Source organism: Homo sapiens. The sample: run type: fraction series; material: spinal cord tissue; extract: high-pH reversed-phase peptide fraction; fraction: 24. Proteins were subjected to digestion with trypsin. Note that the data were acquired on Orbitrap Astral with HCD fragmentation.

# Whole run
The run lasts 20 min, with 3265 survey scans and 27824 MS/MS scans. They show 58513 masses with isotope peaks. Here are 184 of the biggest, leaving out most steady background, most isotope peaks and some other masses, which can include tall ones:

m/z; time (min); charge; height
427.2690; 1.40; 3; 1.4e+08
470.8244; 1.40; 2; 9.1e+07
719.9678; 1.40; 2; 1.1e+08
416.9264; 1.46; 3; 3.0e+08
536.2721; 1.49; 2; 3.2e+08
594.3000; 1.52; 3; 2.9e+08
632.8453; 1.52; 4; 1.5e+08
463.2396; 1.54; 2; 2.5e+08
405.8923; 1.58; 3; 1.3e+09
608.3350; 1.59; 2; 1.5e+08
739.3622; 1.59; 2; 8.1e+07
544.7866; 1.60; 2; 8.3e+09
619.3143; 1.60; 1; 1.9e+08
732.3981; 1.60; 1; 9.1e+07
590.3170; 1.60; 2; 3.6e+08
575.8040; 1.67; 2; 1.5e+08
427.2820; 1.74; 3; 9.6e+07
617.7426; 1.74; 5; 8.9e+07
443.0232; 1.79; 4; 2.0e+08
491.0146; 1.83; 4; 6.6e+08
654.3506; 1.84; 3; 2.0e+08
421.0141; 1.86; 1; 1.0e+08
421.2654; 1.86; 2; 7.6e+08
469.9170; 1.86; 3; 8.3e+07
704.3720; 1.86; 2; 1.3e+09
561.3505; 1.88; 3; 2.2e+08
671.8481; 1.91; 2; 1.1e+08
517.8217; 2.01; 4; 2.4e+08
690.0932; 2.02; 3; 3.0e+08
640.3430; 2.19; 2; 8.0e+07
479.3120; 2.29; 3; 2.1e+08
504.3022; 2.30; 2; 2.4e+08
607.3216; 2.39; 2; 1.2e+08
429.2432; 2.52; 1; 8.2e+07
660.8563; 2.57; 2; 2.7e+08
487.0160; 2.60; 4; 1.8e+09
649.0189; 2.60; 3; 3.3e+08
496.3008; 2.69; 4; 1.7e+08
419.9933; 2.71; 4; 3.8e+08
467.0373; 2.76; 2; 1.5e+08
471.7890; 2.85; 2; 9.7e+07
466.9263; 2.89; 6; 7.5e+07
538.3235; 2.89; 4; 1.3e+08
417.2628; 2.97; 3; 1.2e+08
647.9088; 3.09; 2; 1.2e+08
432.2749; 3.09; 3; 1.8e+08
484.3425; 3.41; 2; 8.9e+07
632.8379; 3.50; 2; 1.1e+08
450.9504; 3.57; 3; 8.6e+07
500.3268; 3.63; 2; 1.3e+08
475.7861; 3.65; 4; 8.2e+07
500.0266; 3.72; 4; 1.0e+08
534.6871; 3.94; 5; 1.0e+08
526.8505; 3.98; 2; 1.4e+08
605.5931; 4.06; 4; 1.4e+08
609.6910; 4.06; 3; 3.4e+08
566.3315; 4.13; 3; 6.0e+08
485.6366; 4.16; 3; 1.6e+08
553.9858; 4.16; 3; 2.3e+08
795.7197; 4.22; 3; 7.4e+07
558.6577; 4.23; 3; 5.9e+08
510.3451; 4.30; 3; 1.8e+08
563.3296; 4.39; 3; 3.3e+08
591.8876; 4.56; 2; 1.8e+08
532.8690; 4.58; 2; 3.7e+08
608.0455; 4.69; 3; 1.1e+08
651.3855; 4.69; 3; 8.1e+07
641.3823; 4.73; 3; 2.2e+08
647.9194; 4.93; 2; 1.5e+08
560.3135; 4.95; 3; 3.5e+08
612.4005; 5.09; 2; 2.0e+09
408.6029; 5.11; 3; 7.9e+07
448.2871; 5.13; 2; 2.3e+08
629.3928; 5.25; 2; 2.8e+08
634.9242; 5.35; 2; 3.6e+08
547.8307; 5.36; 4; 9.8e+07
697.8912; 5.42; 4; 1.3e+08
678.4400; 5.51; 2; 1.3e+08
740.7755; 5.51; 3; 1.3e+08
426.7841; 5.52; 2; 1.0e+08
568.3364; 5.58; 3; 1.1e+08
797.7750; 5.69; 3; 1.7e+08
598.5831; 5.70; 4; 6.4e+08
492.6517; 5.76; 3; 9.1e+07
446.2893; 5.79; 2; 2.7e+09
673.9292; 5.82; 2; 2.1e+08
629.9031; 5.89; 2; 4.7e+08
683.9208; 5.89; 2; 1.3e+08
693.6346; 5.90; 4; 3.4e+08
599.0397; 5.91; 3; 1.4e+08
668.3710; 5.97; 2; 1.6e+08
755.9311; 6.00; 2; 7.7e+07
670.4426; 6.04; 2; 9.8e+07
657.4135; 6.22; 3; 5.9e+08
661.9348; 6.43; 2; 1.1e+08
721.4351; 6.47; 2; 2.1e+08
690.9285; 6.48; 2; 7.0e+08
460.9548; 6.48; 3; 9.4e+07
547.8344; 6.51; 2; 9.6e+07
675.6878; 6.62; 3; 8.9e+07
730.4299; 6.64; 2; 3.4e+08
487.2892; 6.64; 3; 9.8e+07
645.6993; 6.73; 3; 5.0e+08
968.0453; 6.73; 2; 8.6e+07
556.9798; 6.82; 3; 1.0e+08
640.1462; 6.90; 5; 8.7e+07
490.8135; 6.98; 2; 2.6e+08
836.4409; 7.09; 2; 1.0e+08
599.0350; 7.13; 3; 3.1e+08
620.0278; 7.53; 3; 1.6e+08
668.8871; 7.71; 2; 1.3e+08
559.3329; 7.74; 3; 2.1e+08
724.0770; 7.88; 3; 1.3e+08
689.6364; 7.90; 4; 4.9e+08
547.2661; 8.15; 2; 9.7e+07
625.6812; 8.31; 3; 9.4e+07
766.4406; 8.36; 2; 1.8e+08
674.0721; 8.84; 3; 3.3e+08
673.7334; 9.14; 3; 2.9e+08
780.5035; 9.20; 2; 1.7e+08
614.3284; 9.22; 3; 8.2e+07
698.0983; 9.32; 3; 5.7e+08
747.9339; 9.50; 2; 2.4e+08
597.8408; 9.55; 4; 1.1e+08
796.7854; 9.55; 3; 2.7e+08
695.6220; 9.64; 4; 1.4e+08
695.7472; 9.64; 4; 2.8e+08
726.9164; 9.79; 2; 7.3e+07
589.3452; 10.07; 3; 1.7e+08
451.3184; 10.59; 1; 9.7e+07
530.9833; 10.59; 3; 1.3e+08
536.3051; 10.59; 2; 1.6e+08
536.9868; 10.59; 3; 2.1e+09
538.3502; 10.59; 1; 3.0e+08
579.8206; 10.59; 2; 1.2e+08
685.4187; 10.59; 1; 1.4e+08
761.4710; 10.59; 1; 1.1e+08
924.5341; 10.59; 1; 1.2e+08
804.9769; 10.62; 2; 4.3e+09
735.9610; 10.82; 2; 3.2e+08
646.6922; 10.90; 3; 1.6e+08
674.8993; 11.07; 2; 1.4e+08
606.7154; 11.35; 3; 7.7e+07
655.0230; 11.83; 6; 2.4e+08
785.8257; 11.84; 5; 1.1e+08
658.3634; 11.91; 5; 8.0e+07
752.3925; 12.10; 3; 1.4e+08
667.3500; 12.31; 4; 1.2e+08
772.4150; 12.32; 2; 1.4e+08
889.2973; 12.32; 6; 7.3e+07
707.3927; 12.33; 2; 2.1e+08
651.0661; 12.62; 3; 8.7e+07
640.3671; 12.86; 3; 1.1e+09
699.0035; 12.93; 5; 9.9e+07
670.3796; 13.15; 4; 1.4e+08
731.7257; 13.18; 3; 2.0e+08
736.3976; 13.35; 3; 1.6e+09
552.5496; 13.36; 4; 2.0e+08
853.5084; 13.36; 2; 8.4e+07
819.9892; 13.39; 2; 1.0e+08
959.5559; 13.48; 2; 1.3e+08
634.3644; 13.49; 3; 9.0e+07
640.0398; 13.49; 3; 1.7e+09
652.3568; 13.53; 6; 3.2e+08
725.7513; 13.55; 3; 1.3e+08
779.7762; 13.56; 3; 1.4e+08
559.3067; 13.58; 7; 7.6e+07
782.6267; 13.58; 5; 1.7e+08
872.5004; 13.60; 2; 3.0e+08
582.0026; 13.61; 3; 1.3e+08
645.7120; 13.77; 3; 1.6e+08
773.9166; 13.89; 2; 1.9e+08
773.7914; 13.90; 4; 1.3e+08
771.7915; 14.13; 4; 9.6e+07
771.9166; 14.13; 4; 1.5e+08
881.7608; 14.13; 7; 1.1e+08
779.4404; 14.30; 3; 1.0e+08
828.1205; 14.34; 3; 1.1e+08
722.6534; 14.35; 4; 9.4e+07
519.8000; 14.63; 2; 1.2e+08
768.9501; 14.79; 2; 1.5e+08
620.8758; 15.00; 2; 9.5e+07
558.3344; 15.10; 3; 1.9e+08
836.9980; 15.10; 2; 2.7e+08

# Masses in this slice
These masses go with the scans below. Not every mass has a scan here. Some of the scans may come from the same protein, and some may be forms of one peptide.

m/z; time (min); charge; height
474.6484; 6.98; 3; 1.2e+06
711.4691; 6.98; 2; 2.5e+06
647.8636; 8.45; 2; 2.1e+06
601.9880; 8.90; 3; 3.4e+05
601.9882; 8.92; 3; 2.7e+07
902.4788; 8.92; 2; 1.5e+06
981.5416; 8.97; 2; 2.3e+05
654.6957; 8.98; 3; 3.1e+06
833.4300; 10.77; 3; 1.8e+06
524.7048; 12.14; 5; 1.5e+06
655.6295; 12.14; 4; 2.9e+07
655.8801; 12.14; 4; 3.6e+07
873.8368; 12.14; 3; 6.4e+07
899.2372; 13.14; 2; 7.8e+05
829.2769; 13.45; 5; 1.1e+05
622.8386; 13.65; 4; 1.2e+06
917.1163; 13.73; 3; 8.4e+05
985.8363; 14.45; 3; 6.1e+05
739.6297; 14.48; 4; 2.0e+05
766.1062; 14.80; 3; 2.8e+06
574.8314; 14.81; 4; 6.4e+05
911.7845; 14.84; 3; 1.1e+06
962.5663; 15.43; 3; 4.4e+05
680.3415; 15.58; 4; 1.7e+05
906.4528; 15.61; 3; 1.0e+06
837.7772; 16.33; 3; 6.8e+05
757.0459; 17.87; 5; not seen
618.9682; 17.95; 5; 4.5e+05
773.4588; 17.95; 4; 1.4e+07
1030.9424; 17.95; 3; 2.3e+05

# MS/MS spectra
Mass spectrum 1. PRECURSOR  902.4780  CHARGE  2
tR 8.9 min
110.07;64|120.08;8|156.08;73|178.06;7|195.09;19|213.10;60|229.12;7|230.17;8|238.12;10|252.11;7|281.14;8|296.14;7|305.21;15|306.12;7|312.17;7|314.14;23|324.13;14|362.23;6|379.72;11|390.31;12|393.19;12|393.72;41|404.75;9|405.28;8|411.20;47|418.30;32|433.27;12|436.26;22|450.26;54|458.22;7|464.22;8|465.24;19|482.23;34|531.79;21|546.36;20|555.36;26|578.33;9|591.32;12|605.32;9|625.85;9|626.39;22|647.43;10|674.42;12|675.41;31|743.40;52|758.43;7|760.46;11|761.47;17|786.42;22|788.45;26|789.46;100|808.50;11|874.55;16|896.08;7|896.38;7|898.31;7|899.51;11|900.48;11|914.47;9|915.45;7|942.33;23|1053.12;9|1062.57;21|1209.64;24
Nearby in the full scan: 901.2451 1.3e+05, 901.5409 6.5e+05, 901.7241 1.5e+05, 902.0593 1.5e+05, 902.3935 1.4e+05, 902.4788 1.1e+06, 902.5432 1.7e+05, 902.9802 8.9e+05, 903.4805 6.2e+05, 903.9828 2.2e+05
First choice: (tmtpro)-IHAC(cam)LYFIAPTGH - 99%
Source protein: Septin-11 (SEPTIN11, Q9NVA2)
Assignments: 110.07 = H immonium | 120.08 = F immonium | 156.08 = y1 | 195.09 = y2-H2O | 213.10 = y2 | 296.14 = y3-H2O | 305.21 = intact tag | 314.14 = y3 | 390.31 = a1 | 393.19 = y4-H2O | 411.20 = y4 | 418.30 = b1 | 464.22 = y5-H2O | 482.23 = y5 | 531.79 = b6^2 | 555.36 = b2 | 605.32 = b7^2 | 626.39 = b3 | 758.43 = a4 | 786.42 = b4 | 899.51 = b5 | 1062.57 = b6 | 1209.64 = b7

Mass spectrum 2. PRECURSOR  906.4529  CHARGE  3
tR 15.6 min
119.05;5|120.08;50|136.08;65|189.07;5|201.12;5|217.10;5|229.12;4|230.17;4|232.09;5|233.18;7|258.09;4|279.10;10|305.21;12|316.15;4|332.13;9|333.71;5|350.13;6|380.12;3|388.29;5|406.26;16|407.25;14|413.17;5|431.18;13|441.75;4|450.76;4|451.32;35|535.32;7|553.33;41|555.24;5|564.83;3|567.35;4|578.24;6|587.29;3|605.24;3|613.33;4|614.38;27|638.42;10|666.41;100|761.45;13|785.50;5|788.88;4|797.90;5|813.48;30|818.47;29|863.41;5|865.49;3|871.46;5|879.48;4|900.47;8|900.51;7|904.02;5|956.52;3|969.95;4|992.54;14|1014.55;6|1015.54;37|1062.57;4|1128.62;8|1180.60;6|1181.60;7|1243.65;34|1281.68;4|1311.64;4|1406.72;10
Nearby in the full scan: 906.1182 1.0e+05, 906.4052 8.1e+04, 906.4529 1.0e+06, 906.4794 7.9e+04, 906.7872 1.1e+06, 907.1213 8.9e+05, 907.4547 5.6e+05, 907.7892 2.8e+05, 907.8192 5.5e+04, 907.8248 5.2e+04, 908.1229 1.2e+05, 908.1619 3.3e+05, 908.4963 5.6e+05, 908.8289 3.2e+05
First choice: (tmtpro)-TFIFSDLDYMGMSSGFYK(tmtpro) - 99%
Source protein: Tryptophan--tRNA ligase, cytoplasmic (WARS1, P23381)
Assignments: 120.08 = F immonium | 136.08 = Y immonium | 189.07 = MG internal | 201.12 = DL-CO internal | 229.12 = DL internal | 232.09 = SSG internal | 279.10 = DY internal | 305.21 = intact tag | 316.15 = SDL internal | 332.13 = FSD-H2O internal | 350.13 = FSD internal | 406.26 = b1 | 431.18 = SDLD internal | 451.32 = y1 | 535.32 = b2-H2O | 553.33 = b2 | 614.38 = y2 | 638.42 = a3 | 666.41 = b3 | 761.45 = y3 | 813.48 = b4 | 818.47 = y4 | 900.51 = b5 | 992.54 = y6 | 1015.54 = b6 | 1128.62 = b7 | 1180.60 = y8 | 1181.60 = y8 13C | 1243.65 = b8 | 1311.64 = y9 | 1406.72 = b9

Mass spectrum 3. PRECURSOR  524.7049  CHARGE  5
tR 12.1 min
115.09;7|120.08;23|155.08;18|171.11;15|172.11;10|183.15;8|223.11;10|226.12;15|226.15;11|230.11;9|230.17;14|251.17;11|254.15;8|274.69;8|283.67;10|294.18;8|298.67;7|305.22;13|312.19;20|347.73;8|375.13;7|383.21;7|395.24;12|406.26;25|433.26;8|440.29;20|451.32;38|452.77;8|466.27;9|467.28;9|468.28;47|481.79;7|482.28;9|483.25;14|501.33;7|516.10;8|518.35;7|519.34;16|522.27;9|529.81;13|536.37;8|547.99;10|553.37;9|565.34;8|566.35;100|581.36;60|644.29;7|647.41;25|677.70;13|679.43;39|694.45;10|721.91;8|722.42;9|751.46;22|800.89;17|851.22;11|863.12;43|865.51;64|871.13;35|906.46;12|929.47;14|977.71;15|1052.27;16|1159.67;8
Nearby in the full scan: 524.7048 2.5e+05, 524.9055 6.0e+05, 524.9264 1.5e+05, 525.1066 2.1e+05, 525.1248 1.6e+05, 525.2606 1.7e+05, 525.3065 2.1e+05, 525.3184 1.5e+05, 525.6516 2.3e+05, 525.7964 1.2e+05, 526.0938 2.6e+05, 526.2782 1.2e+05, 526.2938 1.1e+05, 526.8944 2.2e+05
First choice: (tmtpro)-YILGNPLTPGVTQGPQIDK(tmtpro) - 99%
Source protein: Aldehyde dehydrogenase 1A1 (ALDH1A1, P00352)
Assignments: 155.08 = PG internal | 171.11 = LG internal | 226.12 = PQ internal | 230.11 = TQ internal | 283.67 = y2^2 | 294.18 = PLT-H2O internal | 305.22 = intact tag | 312.19 = PLT internal | 395.24 = y4-H2O^2 | 440.29 = a1 | 451.32 = y1 | 452.77 = y5^2 | 466.27 = PLTPG internal | 468.28 = b1 | 483.25 = PGVTQ internal | 553.37 = a2 | 566.35 = y2 | 581.36 = b2 | 679.43 = y3 | 694.45 = b3 | 722.42 = y11^2 | 751.46 = b4 | 865.51 = b5 | 1159.67 = b8-NH3

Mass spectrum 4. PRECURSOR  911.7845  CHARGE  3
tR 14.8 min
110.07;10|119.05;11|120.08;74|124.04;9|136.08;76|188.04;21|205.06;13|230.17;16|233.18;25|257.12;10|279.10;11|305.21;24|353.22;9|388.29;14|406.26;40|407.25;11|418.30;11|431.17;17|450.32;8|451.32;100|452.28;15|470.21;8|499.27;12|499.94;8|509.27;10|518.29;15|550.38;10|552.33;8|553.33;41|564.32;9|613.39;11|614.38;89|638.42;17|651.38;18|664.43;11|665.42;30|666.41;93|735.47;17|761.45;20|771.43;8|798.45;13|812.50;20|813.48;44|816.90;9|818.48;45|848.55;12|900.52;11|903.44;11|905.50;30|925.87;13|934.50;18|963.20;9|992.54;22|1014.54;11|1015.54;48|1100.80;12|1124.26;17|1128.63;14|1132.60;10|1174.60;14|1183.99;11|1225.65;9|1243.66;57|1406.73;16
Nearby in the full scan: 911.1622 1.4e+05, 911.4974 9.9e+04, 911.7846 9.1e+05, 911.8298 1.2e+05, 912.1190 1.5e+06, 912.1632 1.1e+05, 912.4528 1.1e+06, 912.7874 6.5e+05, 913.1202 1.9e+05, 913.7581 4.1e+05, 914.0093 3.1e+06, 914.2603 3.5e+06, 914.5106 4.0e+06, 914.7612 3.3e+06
Against scan 2, the neutral mass is about 15.99 Da heavier. Recurring here: scan 2's b7, b8, b9, y1, y2, y3, y4 and y6.
First choice: (tmtpro)-TFIFSDLDYMGM(ox)SSGFYK(tmtpro) - 70% / (tmtpro)-TFIFSDLDYM(ox)GMSSGFYK(tmtpro) - 30%
Source protein: Tryptophan--tRNA ligase, cytoplasmic (WARS1, P23381)
Assignments, assuming the first: 120.08 = F immonium | 136.08 = Y immonium | 205.06 = GM(ox) internal | 279.10 = DY internal | 305.21 = intact tag | 406.26 = b1 | 431.17 = SDLD internal | 451.32 = y1 | 553.33 = b2 | 614.38 = y2 | 638.42 = a3 | 666.41 = b3 | 761.45 = y3 | 813.48 = b4 | 818.48 = y4 | 900.52 = b5 | 905.50 = y5 | 992.54 = y6 | 1015.54 = b6 | 1128.63 = b7 | 1132.60 = y8-CH4SO | 1225.65 = b8-H2O | 1243.66 = b8 | 1406.73 = b9

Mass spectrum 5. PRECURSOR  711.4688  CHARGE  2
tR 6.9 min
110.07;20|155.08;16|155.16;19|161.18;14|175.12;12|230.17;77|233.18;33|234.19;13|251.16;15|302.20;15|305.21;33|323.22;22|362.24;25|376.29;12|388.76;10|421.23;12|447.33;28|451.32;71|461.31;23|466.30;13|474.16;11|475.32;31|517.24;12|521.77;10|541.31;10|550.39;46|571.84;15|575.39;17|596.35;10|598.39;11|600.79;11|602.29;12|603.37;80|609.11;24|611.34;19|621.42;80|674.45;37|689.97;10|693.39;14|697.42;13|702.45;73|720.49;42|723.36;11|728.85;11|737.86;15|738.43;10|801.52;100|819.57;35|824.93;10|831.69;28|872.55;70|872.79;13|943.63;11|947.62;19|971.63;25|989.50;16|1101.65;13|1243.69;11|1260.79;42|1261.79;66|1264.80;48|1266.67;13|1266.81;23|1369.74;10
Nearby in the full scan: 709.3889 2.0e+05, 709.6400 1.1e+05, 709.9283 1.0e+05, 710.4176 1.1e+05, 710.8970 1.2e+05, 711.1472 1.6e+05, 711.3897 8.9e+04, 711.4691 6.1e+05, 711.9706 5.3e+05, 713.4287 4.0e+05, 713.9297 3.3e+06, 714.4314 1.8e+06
First choice: (tmtpro)-GLQVVAVK(tmtpro) - 99%
Source protein: 60 kDa heat shock protein, mitochondrial (HSPD1, P10809) (or a close relative)
Assignments: 305.21 = intact tag | 362.24 = b1 | 447.33 = a2 | 451.32 = y1 | 475.32 = b2 | 550.39 = y2 | 575.39 = a3 | 603.37 = b3 | 621.42 = y3 | 674.45 = a4 | 702.45 = b4 | 720.49 = y4 | 801.52 = b5 | 819.57 = y5 | 872.55 = b6 | 947.62 = y6 | 971.63 = b7

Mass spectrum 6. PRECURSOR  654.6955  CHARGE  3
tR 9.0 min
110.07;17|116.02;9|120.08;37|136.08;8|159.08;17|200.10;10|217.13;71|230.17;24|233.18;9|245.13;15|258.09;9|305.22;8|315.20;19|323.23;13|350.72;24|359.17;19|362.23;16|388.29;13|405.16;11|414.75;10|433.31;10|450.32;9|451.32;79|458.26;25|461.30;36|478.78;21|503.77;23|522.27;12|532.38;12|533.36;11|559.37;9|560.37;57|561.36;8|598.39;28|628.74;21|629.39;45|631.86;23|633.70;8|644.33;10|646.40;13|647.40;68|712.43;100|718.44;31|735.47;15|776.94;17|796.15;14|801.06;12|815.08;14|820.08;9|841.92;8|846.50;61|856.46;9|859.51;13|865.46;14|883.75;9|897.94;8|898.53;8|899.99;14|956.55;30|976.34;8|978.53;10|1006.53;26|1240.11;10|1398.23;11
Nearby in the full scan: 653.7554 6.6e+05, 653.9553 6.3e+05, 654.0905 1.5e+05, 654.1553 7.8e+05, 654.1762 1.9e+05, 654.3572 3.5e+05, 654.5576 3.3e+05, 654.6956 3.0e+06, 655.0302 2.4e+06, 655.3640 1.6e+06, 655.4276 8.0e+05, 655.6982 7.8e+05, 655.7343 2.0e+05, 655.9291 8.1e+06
First choice: (tmtpro)-GVVSAQC(cam)PFGGFK(tmtpro) - 99%
Source protein: Aldehyde dehydrogenase 1A1 (ALDH1A1, P00352)
Assignments: 120.08 = F immonium | 159.08 = SA internal | 200.10 = AQ internal | 217.13 = PF-CO internal | 245.13 = PF internal | 258.09 = C(cam)P internal | 305.22 = intact tag | 362.23 = b1 | 405.16 = C(cam)PF internal | 433.31 = a2 | 451.32 = y1 | 461.30 = b2 | 478.78 = y6^2 | 532.38 = a3 | 560.37 = b3 | 598.39 = y2 | 629.39 = b4-H2O | 647.40 = b4 | 712.43 = y4 | 718.44 = b5 | 846.50 = b6 | 859.51 = y5 | 956.55 = y6 | 978.53 = a7 | 1006.53 = b7

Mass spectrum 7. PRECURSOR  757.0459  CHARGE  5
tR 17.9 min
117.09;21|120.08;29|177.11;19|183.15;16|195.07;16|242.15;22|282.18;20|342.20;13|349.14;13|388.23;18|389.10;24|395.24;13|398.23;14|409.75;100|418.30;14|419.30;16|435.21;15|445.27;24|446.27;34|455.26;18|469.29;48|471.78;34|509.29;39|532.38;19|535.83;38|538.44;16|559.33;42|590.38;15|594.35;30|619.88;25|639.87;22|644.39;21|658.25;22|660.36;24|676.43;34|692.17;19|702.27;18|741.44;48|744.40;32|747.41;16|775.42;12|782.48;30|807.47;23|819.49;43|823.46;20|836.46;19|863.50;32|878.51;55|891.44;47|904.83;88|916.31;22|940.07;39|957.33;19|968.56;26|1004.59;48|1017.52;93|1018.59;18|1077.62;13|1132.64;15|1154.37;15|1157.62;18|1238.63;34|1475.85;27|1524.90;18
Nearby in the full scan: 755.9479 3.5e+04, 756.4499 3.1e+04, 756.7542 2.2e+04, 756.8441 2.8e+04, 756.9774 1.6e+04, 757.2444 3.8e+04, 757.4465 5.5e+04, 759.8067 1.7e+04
First choice: (tmtpro)-TALLDAAGVASLLTTAEVVVTEIPK(tmtpro)EEK(tmtpro) - 60% / other - 40%
Source protein: 60 kDa heat shock protein, mitochondrial (HSPD1, P10809), if the peptide is right
Assignments: 590.38 = b3 | 619.88 = y5^2 | 676.43 = y6^2 | 940.07 = y11^2 | 1004.59 = y12^2 | 1132.64 = y15-NH3^2

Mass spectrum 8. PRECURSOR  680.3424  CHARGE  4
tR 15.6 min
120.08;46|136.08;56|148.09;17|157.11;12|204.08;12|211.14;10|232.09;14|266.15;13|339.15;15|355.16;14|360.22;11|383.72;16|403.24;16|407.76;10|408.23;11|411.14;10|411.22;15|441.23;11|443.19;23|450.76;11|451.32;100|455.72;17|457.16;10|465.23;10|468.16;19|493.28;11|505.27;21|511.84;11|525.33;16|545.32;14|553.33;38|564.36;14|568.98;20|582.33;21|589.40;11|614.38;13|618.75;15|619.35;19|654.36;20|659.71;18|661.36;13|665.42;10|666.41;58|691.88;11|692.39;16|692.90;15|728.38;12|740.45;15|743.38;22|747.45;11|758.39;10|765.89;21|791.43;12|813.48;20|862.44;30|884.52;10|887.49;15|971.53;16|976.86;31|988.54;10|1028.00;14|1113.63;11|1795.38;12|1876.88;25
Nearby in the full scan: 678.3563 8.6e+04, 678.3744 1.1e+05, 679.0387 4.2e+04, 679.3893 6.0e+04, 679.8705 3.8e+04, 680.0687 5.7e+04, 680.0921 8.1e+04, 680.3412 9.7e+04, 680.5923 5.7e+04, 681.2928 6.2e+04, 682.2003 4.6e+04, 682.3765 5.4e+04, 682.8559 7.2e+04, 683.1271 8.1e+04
First choice: (tmtpro)-TFIFSDLDYMGMSSGFYK(tmtpro) at M+1 - 90%
Source protein: Tryptophan--tRNA ligase, cytoplasmic (WARS1, P23381)
Assignments: 120.08 = F immonium | 136.08 = Y immonium | 232.09 = SSG internal | 408.23 = FIF internal | 451.32 = y1 | 525.33 = a2 | 553.33 = b2 | 614.38 = y2 | 666.41 = b3 | 813.48 = b4 | 887.49 = y5-H2O

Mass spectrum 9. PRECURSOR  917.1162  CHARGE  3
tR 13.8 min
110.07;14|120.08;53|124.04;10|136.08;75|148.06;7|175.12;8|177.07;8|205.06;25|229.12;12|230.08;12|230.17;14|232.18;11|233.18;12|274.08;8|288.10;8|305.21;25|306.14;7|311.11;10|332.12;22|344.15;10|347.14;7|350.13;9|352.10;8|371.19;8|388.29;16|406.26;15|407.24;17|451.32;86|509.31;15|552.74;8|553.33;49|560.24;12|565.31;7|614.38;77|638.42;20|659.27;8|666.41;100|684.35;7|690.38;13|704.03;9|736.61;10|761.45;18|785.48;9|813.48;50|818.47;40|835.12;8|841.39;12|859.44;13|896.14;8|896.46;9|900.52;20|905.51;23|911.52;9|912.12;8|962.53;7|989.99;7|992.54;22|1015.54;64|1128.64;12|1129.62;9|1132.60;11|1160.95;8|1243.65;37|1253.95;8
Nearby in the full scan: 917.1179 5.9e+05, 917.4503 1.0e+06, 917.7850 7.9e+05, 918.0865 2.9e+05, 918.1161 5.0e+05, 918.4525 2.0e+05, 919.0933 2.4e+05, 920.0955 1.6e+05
Compared with scan 2, this peptide measures about 31.99 Da heavier. Recurring here: scan 2's b6, b7, b8, y1, y2, y3, y4 and y6.
First choice: (tmtpro)-TFIFSDLDYM(ox)GM(ox)SSGFYK(tmtpro) - 99%
Source protein: Tryptophan--tRNA ligase, cytoplasmic (WARS1, P23381)
Assignments: 120.08 = F immonium | 136.08 = Y immonium | 177.07 = M(ox)G-CO internal | 205.06 = M(ox)G internal | 229.12 = DL internal | 305.21 = intact tag | 311.11 = YM(ox) internal | 332.12 = FSD-H2O internal | 344.15 = DLD internal | 350.13 = FSD internal | 352.10 = M(ox)GM(ox) internal | 406.26 = b1 | 451.32 = y1 | 553.33 = b2 | 614.38 = y2 | 638.42 = a3 | 666.41 = b3 | 761.45 = y3 | 785.48 = a4 | 813.48 = b4 | 818.47 = y4 | 900.52 = b5 | 905.51 = y5 | 992.54 = y6 | 1015.54 = b6 | 1128.64 = b7 | 1132.60 = y8-CH4SO | 1243.65 = b8

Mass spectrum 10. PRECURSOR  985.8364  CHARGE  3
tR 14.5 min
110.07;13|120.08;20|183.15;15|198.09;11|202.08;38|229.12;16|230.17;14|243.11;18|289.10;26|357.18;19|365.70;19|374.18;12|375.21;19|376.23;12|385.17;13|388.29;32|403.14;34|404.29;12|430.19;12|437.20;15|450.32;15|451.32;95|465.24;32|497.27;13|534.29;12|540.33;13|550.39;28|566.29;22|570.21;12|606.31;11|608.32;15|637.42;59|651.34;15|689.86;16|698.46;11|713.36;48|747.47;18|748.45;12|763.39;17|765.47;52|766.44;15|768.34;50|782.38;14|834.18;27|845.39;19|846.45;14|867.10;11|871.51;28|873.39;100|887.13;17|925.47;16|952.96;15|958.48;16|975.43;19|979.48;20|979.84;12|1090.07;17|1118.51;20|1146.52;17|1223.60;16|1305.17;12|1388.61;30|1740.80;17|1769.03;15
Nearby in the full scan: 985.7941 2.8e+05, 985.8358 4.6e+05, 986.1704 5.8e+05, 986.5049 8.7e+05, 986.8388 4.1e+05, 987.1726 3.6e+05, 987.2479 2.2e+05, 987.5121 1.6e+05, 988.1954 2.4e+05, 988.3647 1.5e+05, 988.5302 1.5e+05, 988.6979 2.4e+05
First choice: (tmtpro)-C(cam)TFC(cam)IC(cam)QNFLNSDLLQSVK(tmtpro) - 99%
Source protein: Isoform 3 of Mitochondrial Rho GTPase 1 (RHOT1, Q8IXI2-3) (or a close relative)
Assignments: 120.08 = F immonium | 403.14 = C(cam)QN internal | 430.19 = LNSD internal | 451.32 = y1 | 465.24 = b1 | 550.39 = y2 | 566.29 = b2 | 637.42 = y3 | 713.36 = b3 | 747.47 = y4-H2O | 748.45 = y4-NH3 | 765.47 = y4 | 873.39 = b4 | 979.84 = parent-H2O^3 | 1118.51 = a6 | 1146.52 = b6 | 1388.61 = b8

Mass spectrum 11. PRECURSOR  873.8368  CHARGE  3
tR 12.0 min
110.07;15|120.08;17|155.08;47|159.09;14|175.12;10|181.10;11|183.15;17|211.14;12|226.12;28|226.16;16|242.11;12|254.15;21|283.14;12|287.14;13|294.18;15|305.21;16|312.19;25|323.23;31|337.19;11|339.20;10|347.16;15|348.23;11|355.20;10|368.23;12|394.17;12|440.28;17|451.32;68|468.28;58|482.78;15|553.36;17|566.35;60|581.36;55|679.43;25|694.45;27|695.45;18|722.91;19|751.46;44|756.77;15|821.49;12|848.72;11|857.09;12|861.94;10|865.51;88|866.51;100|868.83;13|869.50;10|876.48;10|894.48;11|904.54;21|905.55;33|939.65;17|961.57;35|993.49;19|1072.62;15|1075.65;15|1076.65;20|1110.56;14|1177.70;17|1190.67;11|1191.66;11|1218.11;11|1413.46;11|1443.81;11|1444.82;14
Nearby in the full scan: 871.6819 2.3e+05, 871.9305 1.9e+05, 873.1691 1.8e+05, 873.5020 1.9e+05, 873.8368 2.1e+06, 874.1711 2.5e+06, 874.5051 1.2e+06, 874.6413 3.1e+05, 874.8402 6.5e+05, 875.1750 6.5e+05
The same neutral mass as scan 3, at another charge and at about the same time. Recurring here: scan 3's b1, b2, b3, b4, b5, y1, y2 and y3.
First choice: (tmtpro)-YILGNPLTPGVTQGPQIDK(tmtpro) - 99%
Source protein: Aldehyde dehydrogenase 1A1 (ALDH1A1, P00352)
Assignments: 155.08 = PG internal | 183.15 = PL-CO internal | 211.14 = PL internal | 226.12 = PQ internal | 254.15 = PGV internal | 283.14 = QGP internal | 287.14 = TQG internal | 294.18 = PLT-H2O internal | 305.21 = intact tag | 312.19 = PLT internal | 355.20 = TPGV internal | 440.28 = a1 | 451.32 = y1 | 468.28 = b1 | 553.36 = a2 | 566.35 = y2 | 581.36 = b2 | 679.43 = y3 | 694.45 = b3 | 751.46 = b4 | 865.51 = b5 | 904.54 = y5 | 961.57 = y6 | 1075.65 = b7 | 1190.67 = y8 | 1191.66 = y8 13C | 1443.81 = y11 | 1444.82 = y11 13C

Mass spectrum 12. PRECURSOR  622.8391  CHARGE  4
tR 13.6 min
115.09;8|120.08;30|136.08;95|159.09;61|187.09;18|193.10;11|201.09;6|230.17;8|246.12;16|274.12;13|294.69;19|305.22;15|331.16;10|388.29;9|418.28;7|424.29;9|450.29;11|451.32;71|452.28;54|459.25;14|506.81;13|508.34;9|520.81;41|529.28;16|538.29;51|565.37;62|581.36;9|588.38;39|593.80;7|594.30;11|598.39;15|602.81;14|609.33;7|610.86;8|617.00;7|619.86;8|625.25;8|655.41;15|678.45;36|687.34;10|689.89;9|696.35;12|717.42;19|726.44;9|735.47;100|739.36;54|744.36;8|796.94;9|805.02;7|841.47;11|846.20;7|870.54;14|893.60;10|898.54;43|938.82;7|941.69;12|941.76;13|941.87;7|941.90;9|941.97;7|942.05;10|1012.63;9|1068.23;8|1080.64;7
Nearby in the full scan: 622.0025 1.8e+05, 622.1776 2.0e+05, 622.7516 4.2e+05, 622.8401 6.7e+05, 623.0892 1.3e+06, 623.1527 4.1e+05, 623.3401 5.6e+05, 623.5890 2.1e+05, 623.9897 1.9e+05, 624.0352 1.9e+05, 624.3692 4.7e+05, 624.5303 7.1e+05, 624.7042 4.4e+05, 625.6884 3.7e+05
First choice: (tmtpro)-FLLGYLSWEGTAEEHK(tmtpro) - 99%
Source protein: TBC1 domain family member 17 (TBC1D17, Q9HA65)
Assignments: 120.08 = F immonium | 136.08 = Y immonium | 159.09 = W immonium | 201.09 = AE internal | 246.12 = SW-CO internal | 274.12 = SW internal | 294.69 = y2^2 | 424.29 = a1 | 451.32 = y1 | 452.28 = b1 | 459.25 = y5^2 | 529.28 = y7-H2O^2 | 538.29 = y7^2 | 565.37 = b2 | 588.38 = y2 | 593.80 = y8-H2O^2 | 602.81 = y8^2 | 678.45 = b3 | 687.34 = y9-NH3^2 | 717.42 = y3 | 735.47 = b4 | 739.36 = y10^2 | 870.54 = a5 | 898.54 = b5 | 1080.64 = b7-H2O

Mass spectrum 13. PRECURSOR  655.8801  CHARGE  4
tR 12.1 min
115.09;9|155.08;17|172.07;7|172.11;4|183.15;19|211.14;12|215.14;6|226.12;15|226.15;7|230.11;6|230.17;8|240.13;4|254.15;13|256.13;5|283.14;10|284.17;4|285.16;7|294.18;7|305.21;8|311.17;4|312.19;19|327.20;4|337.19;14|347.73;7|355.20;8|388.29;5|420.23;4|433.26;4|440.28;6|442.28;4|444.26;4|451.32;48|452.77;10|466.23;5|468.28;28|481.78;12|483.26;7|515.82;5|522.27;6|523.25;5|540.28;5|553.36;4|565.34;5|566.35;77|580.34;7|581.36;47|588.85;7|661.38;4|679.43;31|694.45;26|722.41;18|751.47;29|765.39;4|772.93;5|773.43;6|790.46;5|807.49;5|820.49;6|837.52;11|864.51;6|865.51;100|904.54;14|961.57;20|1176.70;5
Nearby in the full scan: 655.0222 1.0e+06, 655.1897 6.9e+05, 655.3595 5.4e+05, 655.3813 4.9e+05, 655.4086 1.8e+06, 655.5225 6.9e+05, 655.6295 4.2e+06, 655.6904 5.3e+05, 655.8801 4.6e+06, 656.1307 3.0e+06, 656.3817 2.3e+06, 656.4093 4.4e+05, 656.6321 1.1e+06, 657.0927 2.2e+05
First choice: (tmtpro)-YILGNPLTPGVTQGPQIDK(tmtpro) at M+1 - 99%
Source protein: Aldehyde dehydrogenase 1A1 (ALDH1A1, P00352)
Assignments: 155.08 = PG internal | 172.07 = GN internal | 183.15 = PL-CO internal | 211.14 = PL internal | 215.14 = LT internal | 226.12 = PQ internal | 230.11 = TQ internal | 254.15 = PGV internal | 256.13 = TPG internal | 283.14 = QGP internal | 285.16 = LGN internal | 294.18 = PLT-H2O internal | 305.21 = intact tag | 312.19 = PLT internal | 355.20 = TPGV internal | 440.28 = a1 | 444.26 = y5-NH3^2 | 451.32 = y1 | 452.77 = y5^2 | 468.28 = b1 | 483.26 = PGVTQ internal | 540.28 = PGVTQG internal | 553.36 = a2 | 566.35 = y2 | 581.36 = b2 | 679.43 = y3 | 694.45 = b3 | 722.41 = y11^2 | 751.47 = b4 | 772.93 = y12^2 | 773.43 = y12^2 13C | 790.46 = y4-NH3 | 807.49 = y4 | 837.52 = a5 | 865.51 = b5 | 904.54 = y5 | 961.57 = y6 | 1176.70 = b8

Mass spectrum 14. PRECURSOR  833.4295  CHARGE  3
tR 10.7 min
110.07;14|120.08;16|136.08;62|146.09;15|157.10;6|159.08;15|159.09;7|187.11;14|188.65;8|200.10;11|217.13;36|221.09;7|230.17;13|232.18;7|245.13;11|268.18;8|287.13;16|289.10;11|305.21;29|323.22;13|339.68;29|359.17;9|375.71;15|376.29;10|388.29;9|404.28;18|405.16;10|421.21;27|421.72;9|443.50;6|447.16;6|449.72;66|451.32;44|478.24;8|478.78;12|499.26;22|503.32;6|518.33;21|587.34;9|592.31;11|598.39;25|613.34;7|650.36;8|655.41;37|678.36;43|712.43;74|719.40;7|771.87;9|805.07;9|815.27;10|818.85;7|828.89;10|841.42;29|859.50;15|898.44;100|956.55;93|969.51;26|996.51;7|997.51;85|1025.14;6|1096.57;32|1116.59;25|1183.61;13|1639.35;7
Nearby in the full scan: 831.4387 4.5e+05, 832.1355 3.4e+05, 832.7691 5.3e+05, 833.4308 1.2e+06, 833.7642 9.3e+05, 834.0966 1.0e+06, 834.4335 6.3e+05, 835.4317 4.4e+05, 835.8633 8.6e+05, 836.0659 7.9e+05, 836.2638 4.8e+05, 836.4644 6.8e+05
Against scan 6, this peptide measures about 536.20 Da heavier. Shared peaks include scan 6's y1, y2, y4, y5, y6 and y6^2. Shifted by that mass: scan 6's b1 to 898.44 (b5 here), b2 to 997.51 (b6 here), b3 to 1096.57 (b7 here), b4 to 1183.61 (b8 here).
First choice: (tmtpro)-VNC(cam)YGVVSAQC(cam)PFGGFK(tmtpro) - 99%
Source protein: Aldehyde dehydrogenase 1A1 (ALDH1A1, P00352)
Assignments: 120.08 = F immonium | 136.08 = Y immonium | 157.10 = GV internal | 159.08 = SA internal | 187.11 = VS internal | 200.10 = AQ internal | 217.13 = PF-CO internal | 221.09 = YG internal | 245.13 = PF internal | 287.13 = SAQ internal | 289.10 = QC(cam) internal | 305.21 = intact tag | 359.17 = PFGG internal | 376.29 = a1 | 404.28 = b1 | 405.16 = C(cam)PF internal | 447.16 = SAQC(cam) internal | 451.32 = y1 | 478.78 = y6^2 | 518.33 = b2 | 598.39 = y2 | 650.36 = a3 | 655.41 = y3 | 678.36 = b3 | 712.43 = y4 | 841.42 = b4 | 859.50 = y5 | 898.44 = b5 | 956.55 = y6 | 969.51 = a6 | 997.51 = b6 | 1096.57 = b7 | 1116.59 = y7 | 1183.61 = b8

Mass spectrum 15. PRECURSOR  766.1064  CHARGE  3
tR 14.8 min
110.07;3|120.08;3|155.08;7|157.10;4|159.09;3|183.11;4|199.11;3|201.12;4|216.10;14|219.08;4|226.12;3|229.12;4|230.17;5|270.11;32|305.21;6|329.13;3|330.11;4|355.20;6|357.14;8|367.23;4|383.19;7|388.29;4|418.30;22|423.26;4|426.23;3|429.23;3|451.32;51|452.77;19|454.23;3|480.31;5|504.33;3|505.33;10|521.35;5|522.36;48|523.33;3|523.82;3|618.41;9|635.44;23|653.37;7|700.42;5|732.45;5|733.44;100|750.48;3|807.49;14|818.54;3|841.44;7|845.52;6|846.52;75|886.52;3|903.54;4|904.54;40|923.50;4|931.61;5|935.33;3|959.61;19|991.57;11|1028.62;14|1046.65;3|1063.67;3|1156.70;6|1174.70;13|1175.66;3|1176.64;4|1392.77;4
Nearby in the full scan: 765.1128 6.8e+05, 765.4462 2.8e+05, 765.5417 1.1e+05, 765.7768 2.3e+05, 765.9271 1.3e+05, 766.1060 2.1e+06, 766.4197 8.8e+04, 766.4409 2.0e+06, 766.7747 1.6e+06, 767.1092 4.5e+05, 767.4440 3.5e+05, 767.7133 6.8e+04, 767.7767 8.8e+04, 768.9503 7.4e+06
First choice: (tmtpro)-LSLDLLSQMSPGDLAK(tmtpro) - 99%
Source protein: E3 ubiquitin-protein ligase LRSAM1 (LRSAM1, Q6UWE0)
Assignments: 155.08 = PG internal | 183.11 = SL-H2O internal | 201.12 = SL internal | 216.10 = SQ internal | 219.08 = MS internal | 229.12 = LD internal | 270.11 = PGD internal | 305.21 = intact tag | 357.14 = SPGD internal | 367.23 = y4-NH3^2 | 383.19 = PGDL internal | 418.30 = b1 | 429.23 = SLDL internal | 451.32 = y1 | 452.77 = y6^2 | 454.23 = PGDLA internal | 505.33 = b2 | 522.36 = y2 | 618.41 = b3 | 635.44 = y3 | 732.45 = y4-H2O | 733.44 = b4 | 750.48 = y4 | 807.49 = y5 | 846.52 = b5 | 886.52 = y6-H2O | 904.54 = y6 | 959.61 = b6 | 991.57 = y7 | 1028.62 = b7-H2O | 1046.65 = b7 | 1156.70 = b8-H2O | 1174.70 = b8 | 1392.77 = b10

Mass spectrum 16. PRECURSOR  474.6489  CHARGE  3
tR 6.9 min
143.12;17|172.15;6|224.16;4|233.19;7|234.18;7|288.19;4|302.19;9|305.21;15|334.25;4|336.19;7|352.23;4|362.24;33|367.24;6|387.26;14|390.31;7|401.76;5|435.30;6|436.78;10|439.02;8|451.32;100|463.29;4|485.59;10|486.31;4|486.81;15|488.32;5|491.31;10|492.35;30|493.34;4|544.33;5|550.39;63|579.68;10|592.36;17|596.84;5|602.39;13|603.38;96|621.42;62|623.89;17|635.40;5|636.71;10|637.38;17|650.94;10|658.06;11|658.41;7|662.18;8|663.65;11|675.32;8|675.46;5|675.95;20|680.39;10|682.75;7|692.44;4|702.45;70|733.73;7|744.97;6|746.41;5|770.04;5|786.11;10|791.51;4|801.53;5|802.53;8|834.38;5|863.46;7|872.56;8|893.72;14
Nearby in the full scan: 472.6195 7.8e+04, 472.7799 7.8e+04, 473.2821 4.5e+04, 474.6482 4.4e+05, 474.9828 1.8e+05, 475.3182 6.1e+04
The same neutral mass as scan 5, in a different charge state and at about the same time. Recurring here: that scan's b1, b3, b4, b6, y1, y2 and y3.
First choice: (tmtpro)-GLQVVAVK(tmtpro) - 99%
Source protein: 60 kDa heat shock protein, mitochondrial (HSPD1, P10809) (or a close relative)
Assignments: 305.21 = intact tag | 362.24 = b1 | 451.32 = y1 | 550.39 = y2 | 603.38 = b3 | 621.42 = y3 | 702.45 = b4 | 802.53 = y5-NH3 | 872.56 = b6

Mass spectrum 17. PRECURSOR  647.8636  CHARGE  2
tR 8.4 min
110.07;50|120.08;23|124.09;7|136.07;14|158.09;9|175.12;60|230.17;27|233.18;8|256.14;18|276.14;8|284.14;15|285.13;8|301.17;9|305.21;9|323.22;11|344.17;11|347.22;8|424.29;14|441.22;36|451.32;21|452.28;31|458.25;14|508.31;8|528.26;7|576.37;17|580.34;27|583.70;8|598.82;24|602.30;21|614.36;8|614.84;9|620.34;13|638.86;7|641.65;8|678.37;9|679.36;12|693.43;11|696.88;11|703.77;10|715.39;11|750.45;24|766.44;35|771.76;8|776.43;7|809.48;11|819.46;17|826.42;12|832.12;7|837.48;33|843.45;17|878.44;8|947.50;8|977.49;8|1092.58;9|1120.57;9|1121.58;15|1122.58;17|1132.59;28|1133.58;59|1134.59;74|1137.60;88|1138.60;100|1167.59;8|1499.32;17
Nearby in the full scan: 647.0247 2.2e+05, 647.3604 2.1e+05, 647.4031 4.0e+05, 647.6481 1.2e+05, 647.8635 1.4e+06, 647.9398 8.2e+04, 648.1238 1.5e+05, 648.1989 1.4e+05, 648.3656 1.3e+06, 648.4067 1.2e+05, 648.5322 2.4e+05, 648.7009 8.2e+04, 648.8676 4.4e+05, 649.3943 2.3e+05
First choice: (tmtpro)-FQIGSPWR - 70% / (tmtpro)-FQLGSPWR - 30%
Source protein: Aldehyde dehydrogenase 1A1 (ALDH1A1, P00352) (or a close relative)
Assignments, assuming the first: 120.08 = F immonium | 158.09 = y1-NH3 | 175.12 = y1 | 305.21 = intact tag | 344.17 = y2-NH3 | 424.29 = a1 | 441.22 = y3-NH3 | 452.28 = b1 | 458.25 = y3 | 528.26 = y4-NH3 | 580.34 = b2 | 602.30 = y5 | 638.86 = parent-H2O^2 | 693.43 = b3 | 715.39 = y6 | 750.45 = b4 | 809.48 = a5 | 819.46 = b5-H2O | 826.42 = y7-NH3 | 837.48 = b5 | 843.45 = y7

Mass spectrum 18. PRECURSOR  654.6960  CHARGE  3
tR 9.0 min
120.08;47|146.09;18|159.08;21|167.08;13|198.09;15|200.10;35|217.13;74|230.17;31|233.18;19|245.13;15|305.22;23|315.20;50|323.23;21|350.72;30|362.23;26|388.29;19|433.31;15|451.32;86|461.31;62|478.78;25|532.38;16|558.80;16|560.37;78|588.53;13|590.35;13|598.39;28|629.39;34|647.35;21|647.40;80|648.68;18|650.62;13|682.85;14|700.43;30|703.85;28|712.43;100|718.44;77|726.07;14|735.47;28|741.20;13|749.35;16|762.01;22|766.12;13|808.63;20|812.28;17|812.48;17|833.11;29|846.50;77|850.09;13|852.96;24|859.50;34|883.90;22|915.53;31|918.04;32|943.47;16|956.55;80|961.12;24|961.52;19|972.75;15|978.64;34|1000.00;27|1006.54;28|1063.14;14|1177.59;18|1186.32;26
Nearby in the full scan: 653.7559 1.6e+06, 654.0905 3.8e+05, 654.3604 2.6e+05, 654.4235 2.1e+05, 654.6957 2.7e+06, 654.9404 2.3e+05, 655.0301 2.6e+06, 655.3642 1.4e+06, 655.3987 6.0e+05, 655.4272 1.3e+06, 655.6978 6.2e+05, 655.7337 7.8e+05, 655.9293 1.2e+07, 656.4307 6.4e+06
The same precursor as scan 6 and at about the same time. Recurring here: scan 6's b6, b7, y1, y2, y4, y5, y6 and y6^2.
First choice: (tmtpro)-GVVSAQC(cam)PFGGFK(tmtpro) - 99%
Source protein: Aldehyde dehydrogenase 1A1 (ALDH1A1, P00352)
Assignments: 120.08 = F immonium | 159.08 = SA internal | 200.10 = AQ internal | 217.13 = PF-CO internal | 245.13 = PF internal | 305.22 = intact tag | 362.23 = b1 | 433.31 = a2 | 451.32 = y1 | 461.31 = b2 | 478.78 = y6^2 | 532.38 = a3 | 558.80 = y7^2 | 560.37 = b3 | 598.39 = y2 | 629.39 = b4-H2O | 647.40 = b4 | 648.68 = parent-H2O^3 | 700.43 = b5-H2O | 712.43 = y4 | 718.44 = b5 | 846.50 = b6 | 859.50 = y5 | 956.55 = y6 | 1006.54 = b7

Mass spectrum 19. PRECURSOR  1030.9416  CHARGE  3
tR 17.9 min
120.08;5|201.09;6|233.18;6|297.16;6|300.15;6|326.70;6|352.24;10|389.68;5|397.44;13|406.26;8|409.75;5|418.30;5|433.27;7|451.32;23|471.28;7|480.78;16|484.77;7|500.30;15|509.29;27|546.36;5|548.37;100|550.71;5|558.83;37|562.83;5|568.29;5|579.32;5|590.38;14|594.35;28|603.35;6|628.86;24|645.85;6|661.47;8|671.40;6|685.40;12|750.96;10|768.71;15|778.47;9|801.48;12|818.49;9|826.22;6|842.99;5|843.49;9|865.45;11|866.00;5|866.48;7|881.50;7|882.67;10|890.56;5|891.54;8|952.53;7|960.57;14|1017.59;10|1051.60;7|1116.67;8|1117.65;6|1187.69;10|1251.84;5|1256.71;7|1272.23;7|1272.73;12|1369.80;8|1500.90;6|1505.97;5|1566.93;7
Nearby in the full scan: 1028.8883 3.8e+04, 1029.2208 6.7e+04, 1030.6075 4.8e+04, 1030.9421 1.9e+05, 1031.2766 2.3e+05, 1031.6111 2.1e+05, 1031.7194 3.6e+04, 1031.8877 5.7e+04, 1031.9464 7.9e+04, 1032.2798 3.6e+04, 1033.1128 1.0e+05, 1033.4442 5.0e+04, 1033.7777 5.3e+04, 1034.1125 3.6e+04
First choice: (tmtpro)-TALLDAAGVASLLTTAEVVVTEIPK(tmtpro) - 99%
Source protein: 60 kDa heat shock protein, mitochondrial (HSPD1, P10809)
Assignments: 300.15 = LDA internal | 406.26 = b1 | 451.32 = y1 | 548.37 = y2 | 590.38 = b3 | 661.47 = y3 | 818.49 = b5 | 843.49 = y13-H2O^2 | 891.54 = y5 | 960.57 = b7 | 1017.59 = b8 | 1116.67 = b9 | 1187.69 = b10 | 1256.71 = b11-H2O | 1369.80 = b12-H2O | 1500.90 = b13

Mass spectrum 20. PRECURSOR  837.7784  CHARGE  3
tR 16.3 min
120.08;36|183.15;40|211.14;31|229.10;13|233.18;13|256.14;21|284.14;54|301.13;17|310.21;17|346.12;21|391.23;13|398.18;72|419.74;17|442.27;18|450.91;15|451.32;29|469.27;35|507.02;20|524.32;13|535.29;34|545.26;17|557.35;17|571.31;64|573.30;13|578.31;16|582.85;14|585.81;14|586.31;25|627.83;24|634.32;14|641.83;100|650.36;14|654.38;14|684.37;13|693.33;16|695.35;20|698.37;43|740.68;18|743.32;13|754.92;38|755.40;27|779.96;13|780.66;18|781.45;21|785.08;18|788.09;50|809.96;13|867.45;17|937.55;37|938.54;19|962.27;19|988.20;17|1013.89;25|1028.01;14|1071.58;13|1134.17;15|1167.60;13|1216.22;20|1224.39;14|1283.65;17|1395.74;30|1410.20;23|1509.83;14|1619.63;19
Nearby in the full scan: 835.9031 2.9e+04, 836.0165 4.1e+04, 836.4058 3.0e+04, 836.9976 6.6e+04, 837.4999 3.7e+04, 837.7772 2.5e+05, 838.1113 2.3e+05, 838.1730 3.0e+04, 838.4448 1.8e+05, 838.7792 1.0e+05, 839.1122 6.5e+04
First choice: (tmtpro)-HEPIGVC(cam)GQIIPWNFPLVM - 70% / other - 30%
Source protein: Aldehyde dehydrogenase 1A1 (ALDH1A1, P00352), if the peptide is right
Assignments: 120.08 = F immonium | 310.21 = PLV internal | 346.12 = C(cam)GQ internal | 391.23 = b4^2 | 398.18 = PWN internal | 419.74 = b5^2 | 442.27 = b1 | 469.27 = b6^2 | 571.31 = b2 | 641.83 = b9^2 | 650.36 = b3-H2O | 698.37 = b10^2 | 754.92 = b11^2 | 781.45 = b4 | 937.55 = b6 | 1395.74 = b10

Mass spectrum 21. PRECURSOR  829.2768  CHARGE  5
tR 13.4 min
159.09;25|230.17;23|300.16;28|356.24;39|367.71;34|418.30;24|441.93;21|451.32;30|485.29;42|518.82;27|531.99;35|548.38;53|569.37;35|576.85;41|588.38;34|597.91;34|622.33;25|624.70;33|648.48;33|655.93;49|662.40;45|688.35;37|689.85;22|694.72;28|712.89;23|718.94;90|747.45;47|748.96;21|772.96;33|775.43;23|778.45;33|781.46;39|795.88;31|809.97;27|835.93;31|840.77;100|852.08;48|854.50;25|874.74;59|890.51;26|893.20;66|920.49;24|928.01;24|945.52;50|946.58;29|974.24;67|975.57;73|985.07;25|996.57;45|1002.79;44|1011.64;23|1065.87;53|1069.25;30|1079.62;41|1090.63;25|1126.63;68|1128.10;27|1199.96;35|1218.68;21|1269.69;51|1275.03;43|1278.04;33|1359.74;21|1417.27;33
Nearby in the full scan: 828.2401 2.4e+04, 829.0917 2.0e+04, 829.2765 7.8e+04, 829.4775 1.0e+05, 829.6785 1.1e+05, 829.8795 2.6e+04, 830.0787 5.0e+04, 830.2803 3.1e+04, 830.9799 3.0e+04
First choice: (tmtpro)-K(tmtpro)GTELWLGVDALGLNIYEHDDK(tmtpro)LTPK(tmtpro) - 90%
Source protein: Radixin (RDX, P35241)
Assignments: 159.09 = W immonium | 300.16 = DAL internal | 451.32 = y1 | 548.38 = y2 | 569.37 = b5^2 | 597.91 = y5^2 | 662.40 = b6^2 | 718.94 = b7^2 | 747.45 = b8^2 | 772.96 = y8-NH3^2 | 781.46 = y8^2 | 854.50 = b10^2 | 946.58 = b12^2 | 1079.62 = b15-H2O^2 | 1359.74 = b19^2 | 1417.27 = b20^2

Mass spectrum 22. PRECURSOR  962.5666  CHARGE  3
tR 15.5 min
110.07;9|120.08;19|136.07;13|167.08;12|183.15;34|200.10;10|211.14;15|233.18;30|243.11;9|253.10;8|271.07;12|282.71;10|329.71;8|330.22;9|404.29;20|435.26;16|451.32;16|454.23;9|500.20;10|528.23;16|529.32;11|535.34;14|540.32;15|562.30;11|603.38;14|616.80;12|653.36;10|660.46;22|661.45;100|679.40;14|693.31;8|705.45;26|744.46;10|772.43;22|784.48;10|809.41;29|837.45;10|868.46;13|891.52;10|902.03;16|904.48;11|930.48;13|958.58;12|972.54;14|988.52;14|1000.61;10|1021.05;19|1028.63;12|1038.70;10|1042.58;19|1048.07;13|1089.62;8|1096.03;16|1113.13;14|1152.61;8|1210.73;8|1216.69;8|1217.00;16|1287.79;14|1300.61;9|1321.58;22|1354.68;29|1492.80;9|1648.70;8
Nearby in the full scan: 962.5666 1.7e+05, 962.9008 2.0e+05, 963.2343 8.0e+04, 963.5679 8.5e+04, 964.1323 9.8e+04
First choice: (tmtpro)-VISTPPTPIFPISDDVGAIPIK(tmtpro) - 90%
Source protein: Receptor-type tyrosine-protein phosphatase zeta (PTPRZ1, P23471)
Assignments: 120.08 = F immonium | 282.71 = y2^2 | 404.29 = b1 | 451.32 = y1 | 528.23 = PISDD internal | 653.36 = PPTPIF internal | 661.45 = y3 | 705.45 = b4 | 784.48 = b5-H2O | 1000.61 = b7 | 1042.58 = y17^2 | 1210.73 = b9

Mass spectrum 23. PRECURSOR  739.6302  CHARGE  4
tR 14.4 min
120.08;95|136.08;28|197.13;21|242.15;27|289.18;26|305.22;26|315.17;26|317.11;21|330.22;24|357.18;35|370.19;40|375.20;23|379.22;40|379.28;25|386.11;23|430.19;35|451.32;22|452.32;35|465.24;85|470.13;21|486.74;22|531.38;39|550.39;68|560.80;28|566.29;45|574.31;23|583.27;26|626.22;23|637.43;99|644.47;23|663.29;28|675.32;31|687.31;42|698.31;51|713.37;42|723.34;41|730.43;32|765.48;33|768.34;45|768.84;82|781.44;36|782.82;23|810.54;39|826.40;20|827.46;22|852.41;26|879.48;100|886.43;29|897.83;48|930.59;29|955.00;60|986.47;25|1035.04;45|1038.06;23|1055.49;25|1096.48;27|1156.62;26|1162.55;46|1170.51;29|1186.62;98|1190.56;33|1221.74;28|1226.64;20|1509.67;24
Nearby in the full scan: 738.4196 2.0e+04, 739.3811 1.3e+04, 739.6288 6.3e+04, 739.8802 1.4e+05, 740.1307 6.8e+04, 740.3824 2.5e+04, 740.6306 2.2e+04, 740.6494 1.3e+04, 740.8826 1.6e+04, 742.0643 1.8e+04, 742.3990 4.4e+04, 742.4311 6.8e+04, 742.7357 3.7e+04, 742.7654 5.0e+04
The same neutral mass as scan 10, in a different charge state and at about the same time. Recurring here: scan 10's b1, b2, b3, y1, y2, y3 and y4.
First choice: (tmtpro)-C(cam)TFC(cam)IC(cam)QNFLNSDLLQSVK(tmtpro) - 90%
Source protein: Isoform 3 of Mitochondrial Rho GTPase 1 (RHOT1, Q8IXI2-3) (or a close relative)
Assignments: 120.08 = F immonium | 317.11 = NSD internal | 375.20 = NFL internal | 430.19 = LNSD internal | 451.32 = y1 | 465.24 = b1 | 550.39 = y2 | 566.29 = b2 | 637.43 = y3 | 713.37 = b3 | 765.48 = y4 | 986.47 = b5 | 1186.62 = y17-H2O^2

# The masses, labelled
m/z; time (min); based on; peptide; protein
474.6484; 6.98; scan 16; (tmtpro)-GLQVVAVK(tmtpro); HSPD1 (or a close relative)
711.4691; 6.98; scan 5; (tmtpro)-GLQVVAVK(tmtpro); HSPD1 (or a close relative)
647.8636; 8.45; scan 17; (tmtpro)-FQIGSPWR (I or L uncertain); ALDH1A1 (or a close relative)
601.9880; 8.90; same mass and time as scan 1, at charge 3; (tmtpro)-IHAC(cam)LYFIAPTGH; SEPTIN11
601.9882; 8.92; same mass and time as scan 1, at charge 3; (tmtpro)-IHAC(cam)LYFIAPTGH; SEPTIN11
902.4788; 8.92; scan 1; (tmtpro)-IHAC(cam)LYFIAPTGH; SEPTIN11
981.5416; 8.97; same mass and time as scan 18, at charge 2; (tmtpro)-GVVSAQC(cam)PFGGFK(tmtpro); ALDH1A1
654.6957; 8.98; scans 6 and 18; (tmtpro)-GVVSAQC(cam)PFGGFK(tmtpro); ALDH1A1
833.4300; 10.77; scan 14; (tmtpro)-VNC(cam)YGVVSAQC(cam)PFGGFK(tmtpro); ALDH1A1
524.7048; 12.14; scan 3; (tmtpro)-YILGNPLTPGVTQGPQIDK(tmtpro); ALDH1A1
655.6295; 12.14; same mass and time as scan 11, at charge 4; (tmtpro)-YILGNPLTPGVTQGPQIDK(tmtpro); ALDH1A1
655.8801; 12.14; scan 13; (tmtpro)-YILGNPLTPGVTQGPQIDK(tmtpro) at M+1; ALDH1A1
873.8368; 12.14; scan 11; (tmtpro)-YILGNPLTPGVTQGPQIDK(tmtpro); ALDH1A1
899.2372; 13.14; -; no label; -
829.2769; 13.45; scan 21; (tmtpro)-K(tmtpro)GTELWLGVDALGLNIYEHDDK(tmtpro)LTPK(tmtpro); RDX
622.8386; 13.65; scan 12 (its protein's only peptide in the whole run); (tmtpro)-FLLGYLSWEGTAEEHK(tmtpro); TBC1D17 (rests on one peptide)
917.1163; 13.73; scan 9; (tmtpro)-TFIFSDLDYM(ox)GM(ox)SSGFYK(tmtpro); WARS1
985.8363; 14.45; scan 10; (tmtpro)-C(cam)TFC(cam)IC(cam)QNFLNSDLLQSVK(tmtpro); RHOT1 (or a close relative)
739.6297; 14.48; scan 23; (tmtpro)-C(cam)TFC(cam)IC(cam)QNFLNSDLLQSVK(tmtpro); RHOT1 (or a close relative)
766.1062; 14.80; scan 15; (tmtpro)-LSLDLLSQMSPGDLAK(tmtpro); LRSAM1
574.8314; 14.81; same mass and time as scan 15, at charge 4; (tmtpro)-LSLDLLSQMSPGDLAK(tmtpro); LRSAM1
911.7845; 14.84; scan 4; (tmtpro)-TFIFSDLDYMGM(ox)SSGFYK(tmtpro) (site uncertain); WARS1
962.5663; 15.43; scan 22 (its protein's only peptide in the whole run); (tmtpro)-VISTPPTPIFPISDDVGAIPIK(tmtpro); PTPRZ1 (rests on one peptide)
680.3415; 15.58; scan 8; (tmtpro)-TFIFSDLDYMGMSSGFYK(tmtpro) at M+1; WARS1
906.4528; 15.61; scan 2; (tmtpro)-TFIFSDLDYMGMSSGFYK(tmtpro); WARS1
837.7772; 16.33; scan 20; (tmtpro)-HEPIGVC(cam)GQIIPWNFPLVM (uncertain); ALDH1A1, if the peptide is right
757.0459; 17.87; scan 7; (tmtpro)-TALLDAAGVASLLTTAEVVVTEIPK(tmtpro)EEK(tmtpro) (uncertain); HSPD1, if the peptide is right
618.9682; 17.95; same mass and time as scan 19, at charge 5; (tmtpro)-TALLDAAGVASLLTTAEVVVTEIPK(tmtpro); HSPD1
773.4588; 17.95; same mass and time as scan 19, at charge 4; (tmtpro)-TALLDAAGVASLLTTAEVVVTEIPK(tmtpro); HSPD1
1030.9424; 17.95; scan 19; (tmtpro)-TALLDAAGVASLLTTAEVVVTEIPK(tmtpro); HSPD1

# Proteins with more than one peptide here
- Scans 3, 6, 11, 13, 14, 17 and 18: 4 peptides of Aldehyde dehydrogenase 1A1 (ALDH1A1, P00352). These scans cover residues 71-78, 330-348 and 454-470 of its 501 residues. 1 of the peptides could also come from a close relative. Scan 20 may belong here too.
- Scans 5, 16 and 19: 2 peptides of 60 kDa heat shock protein, mitochondrial (HSPD1, P10809). These scans cover residues 294-301 and 527-551 of its 573 residues. 1 of the peptides could also come from a close relative. Scan 7 may belong here too.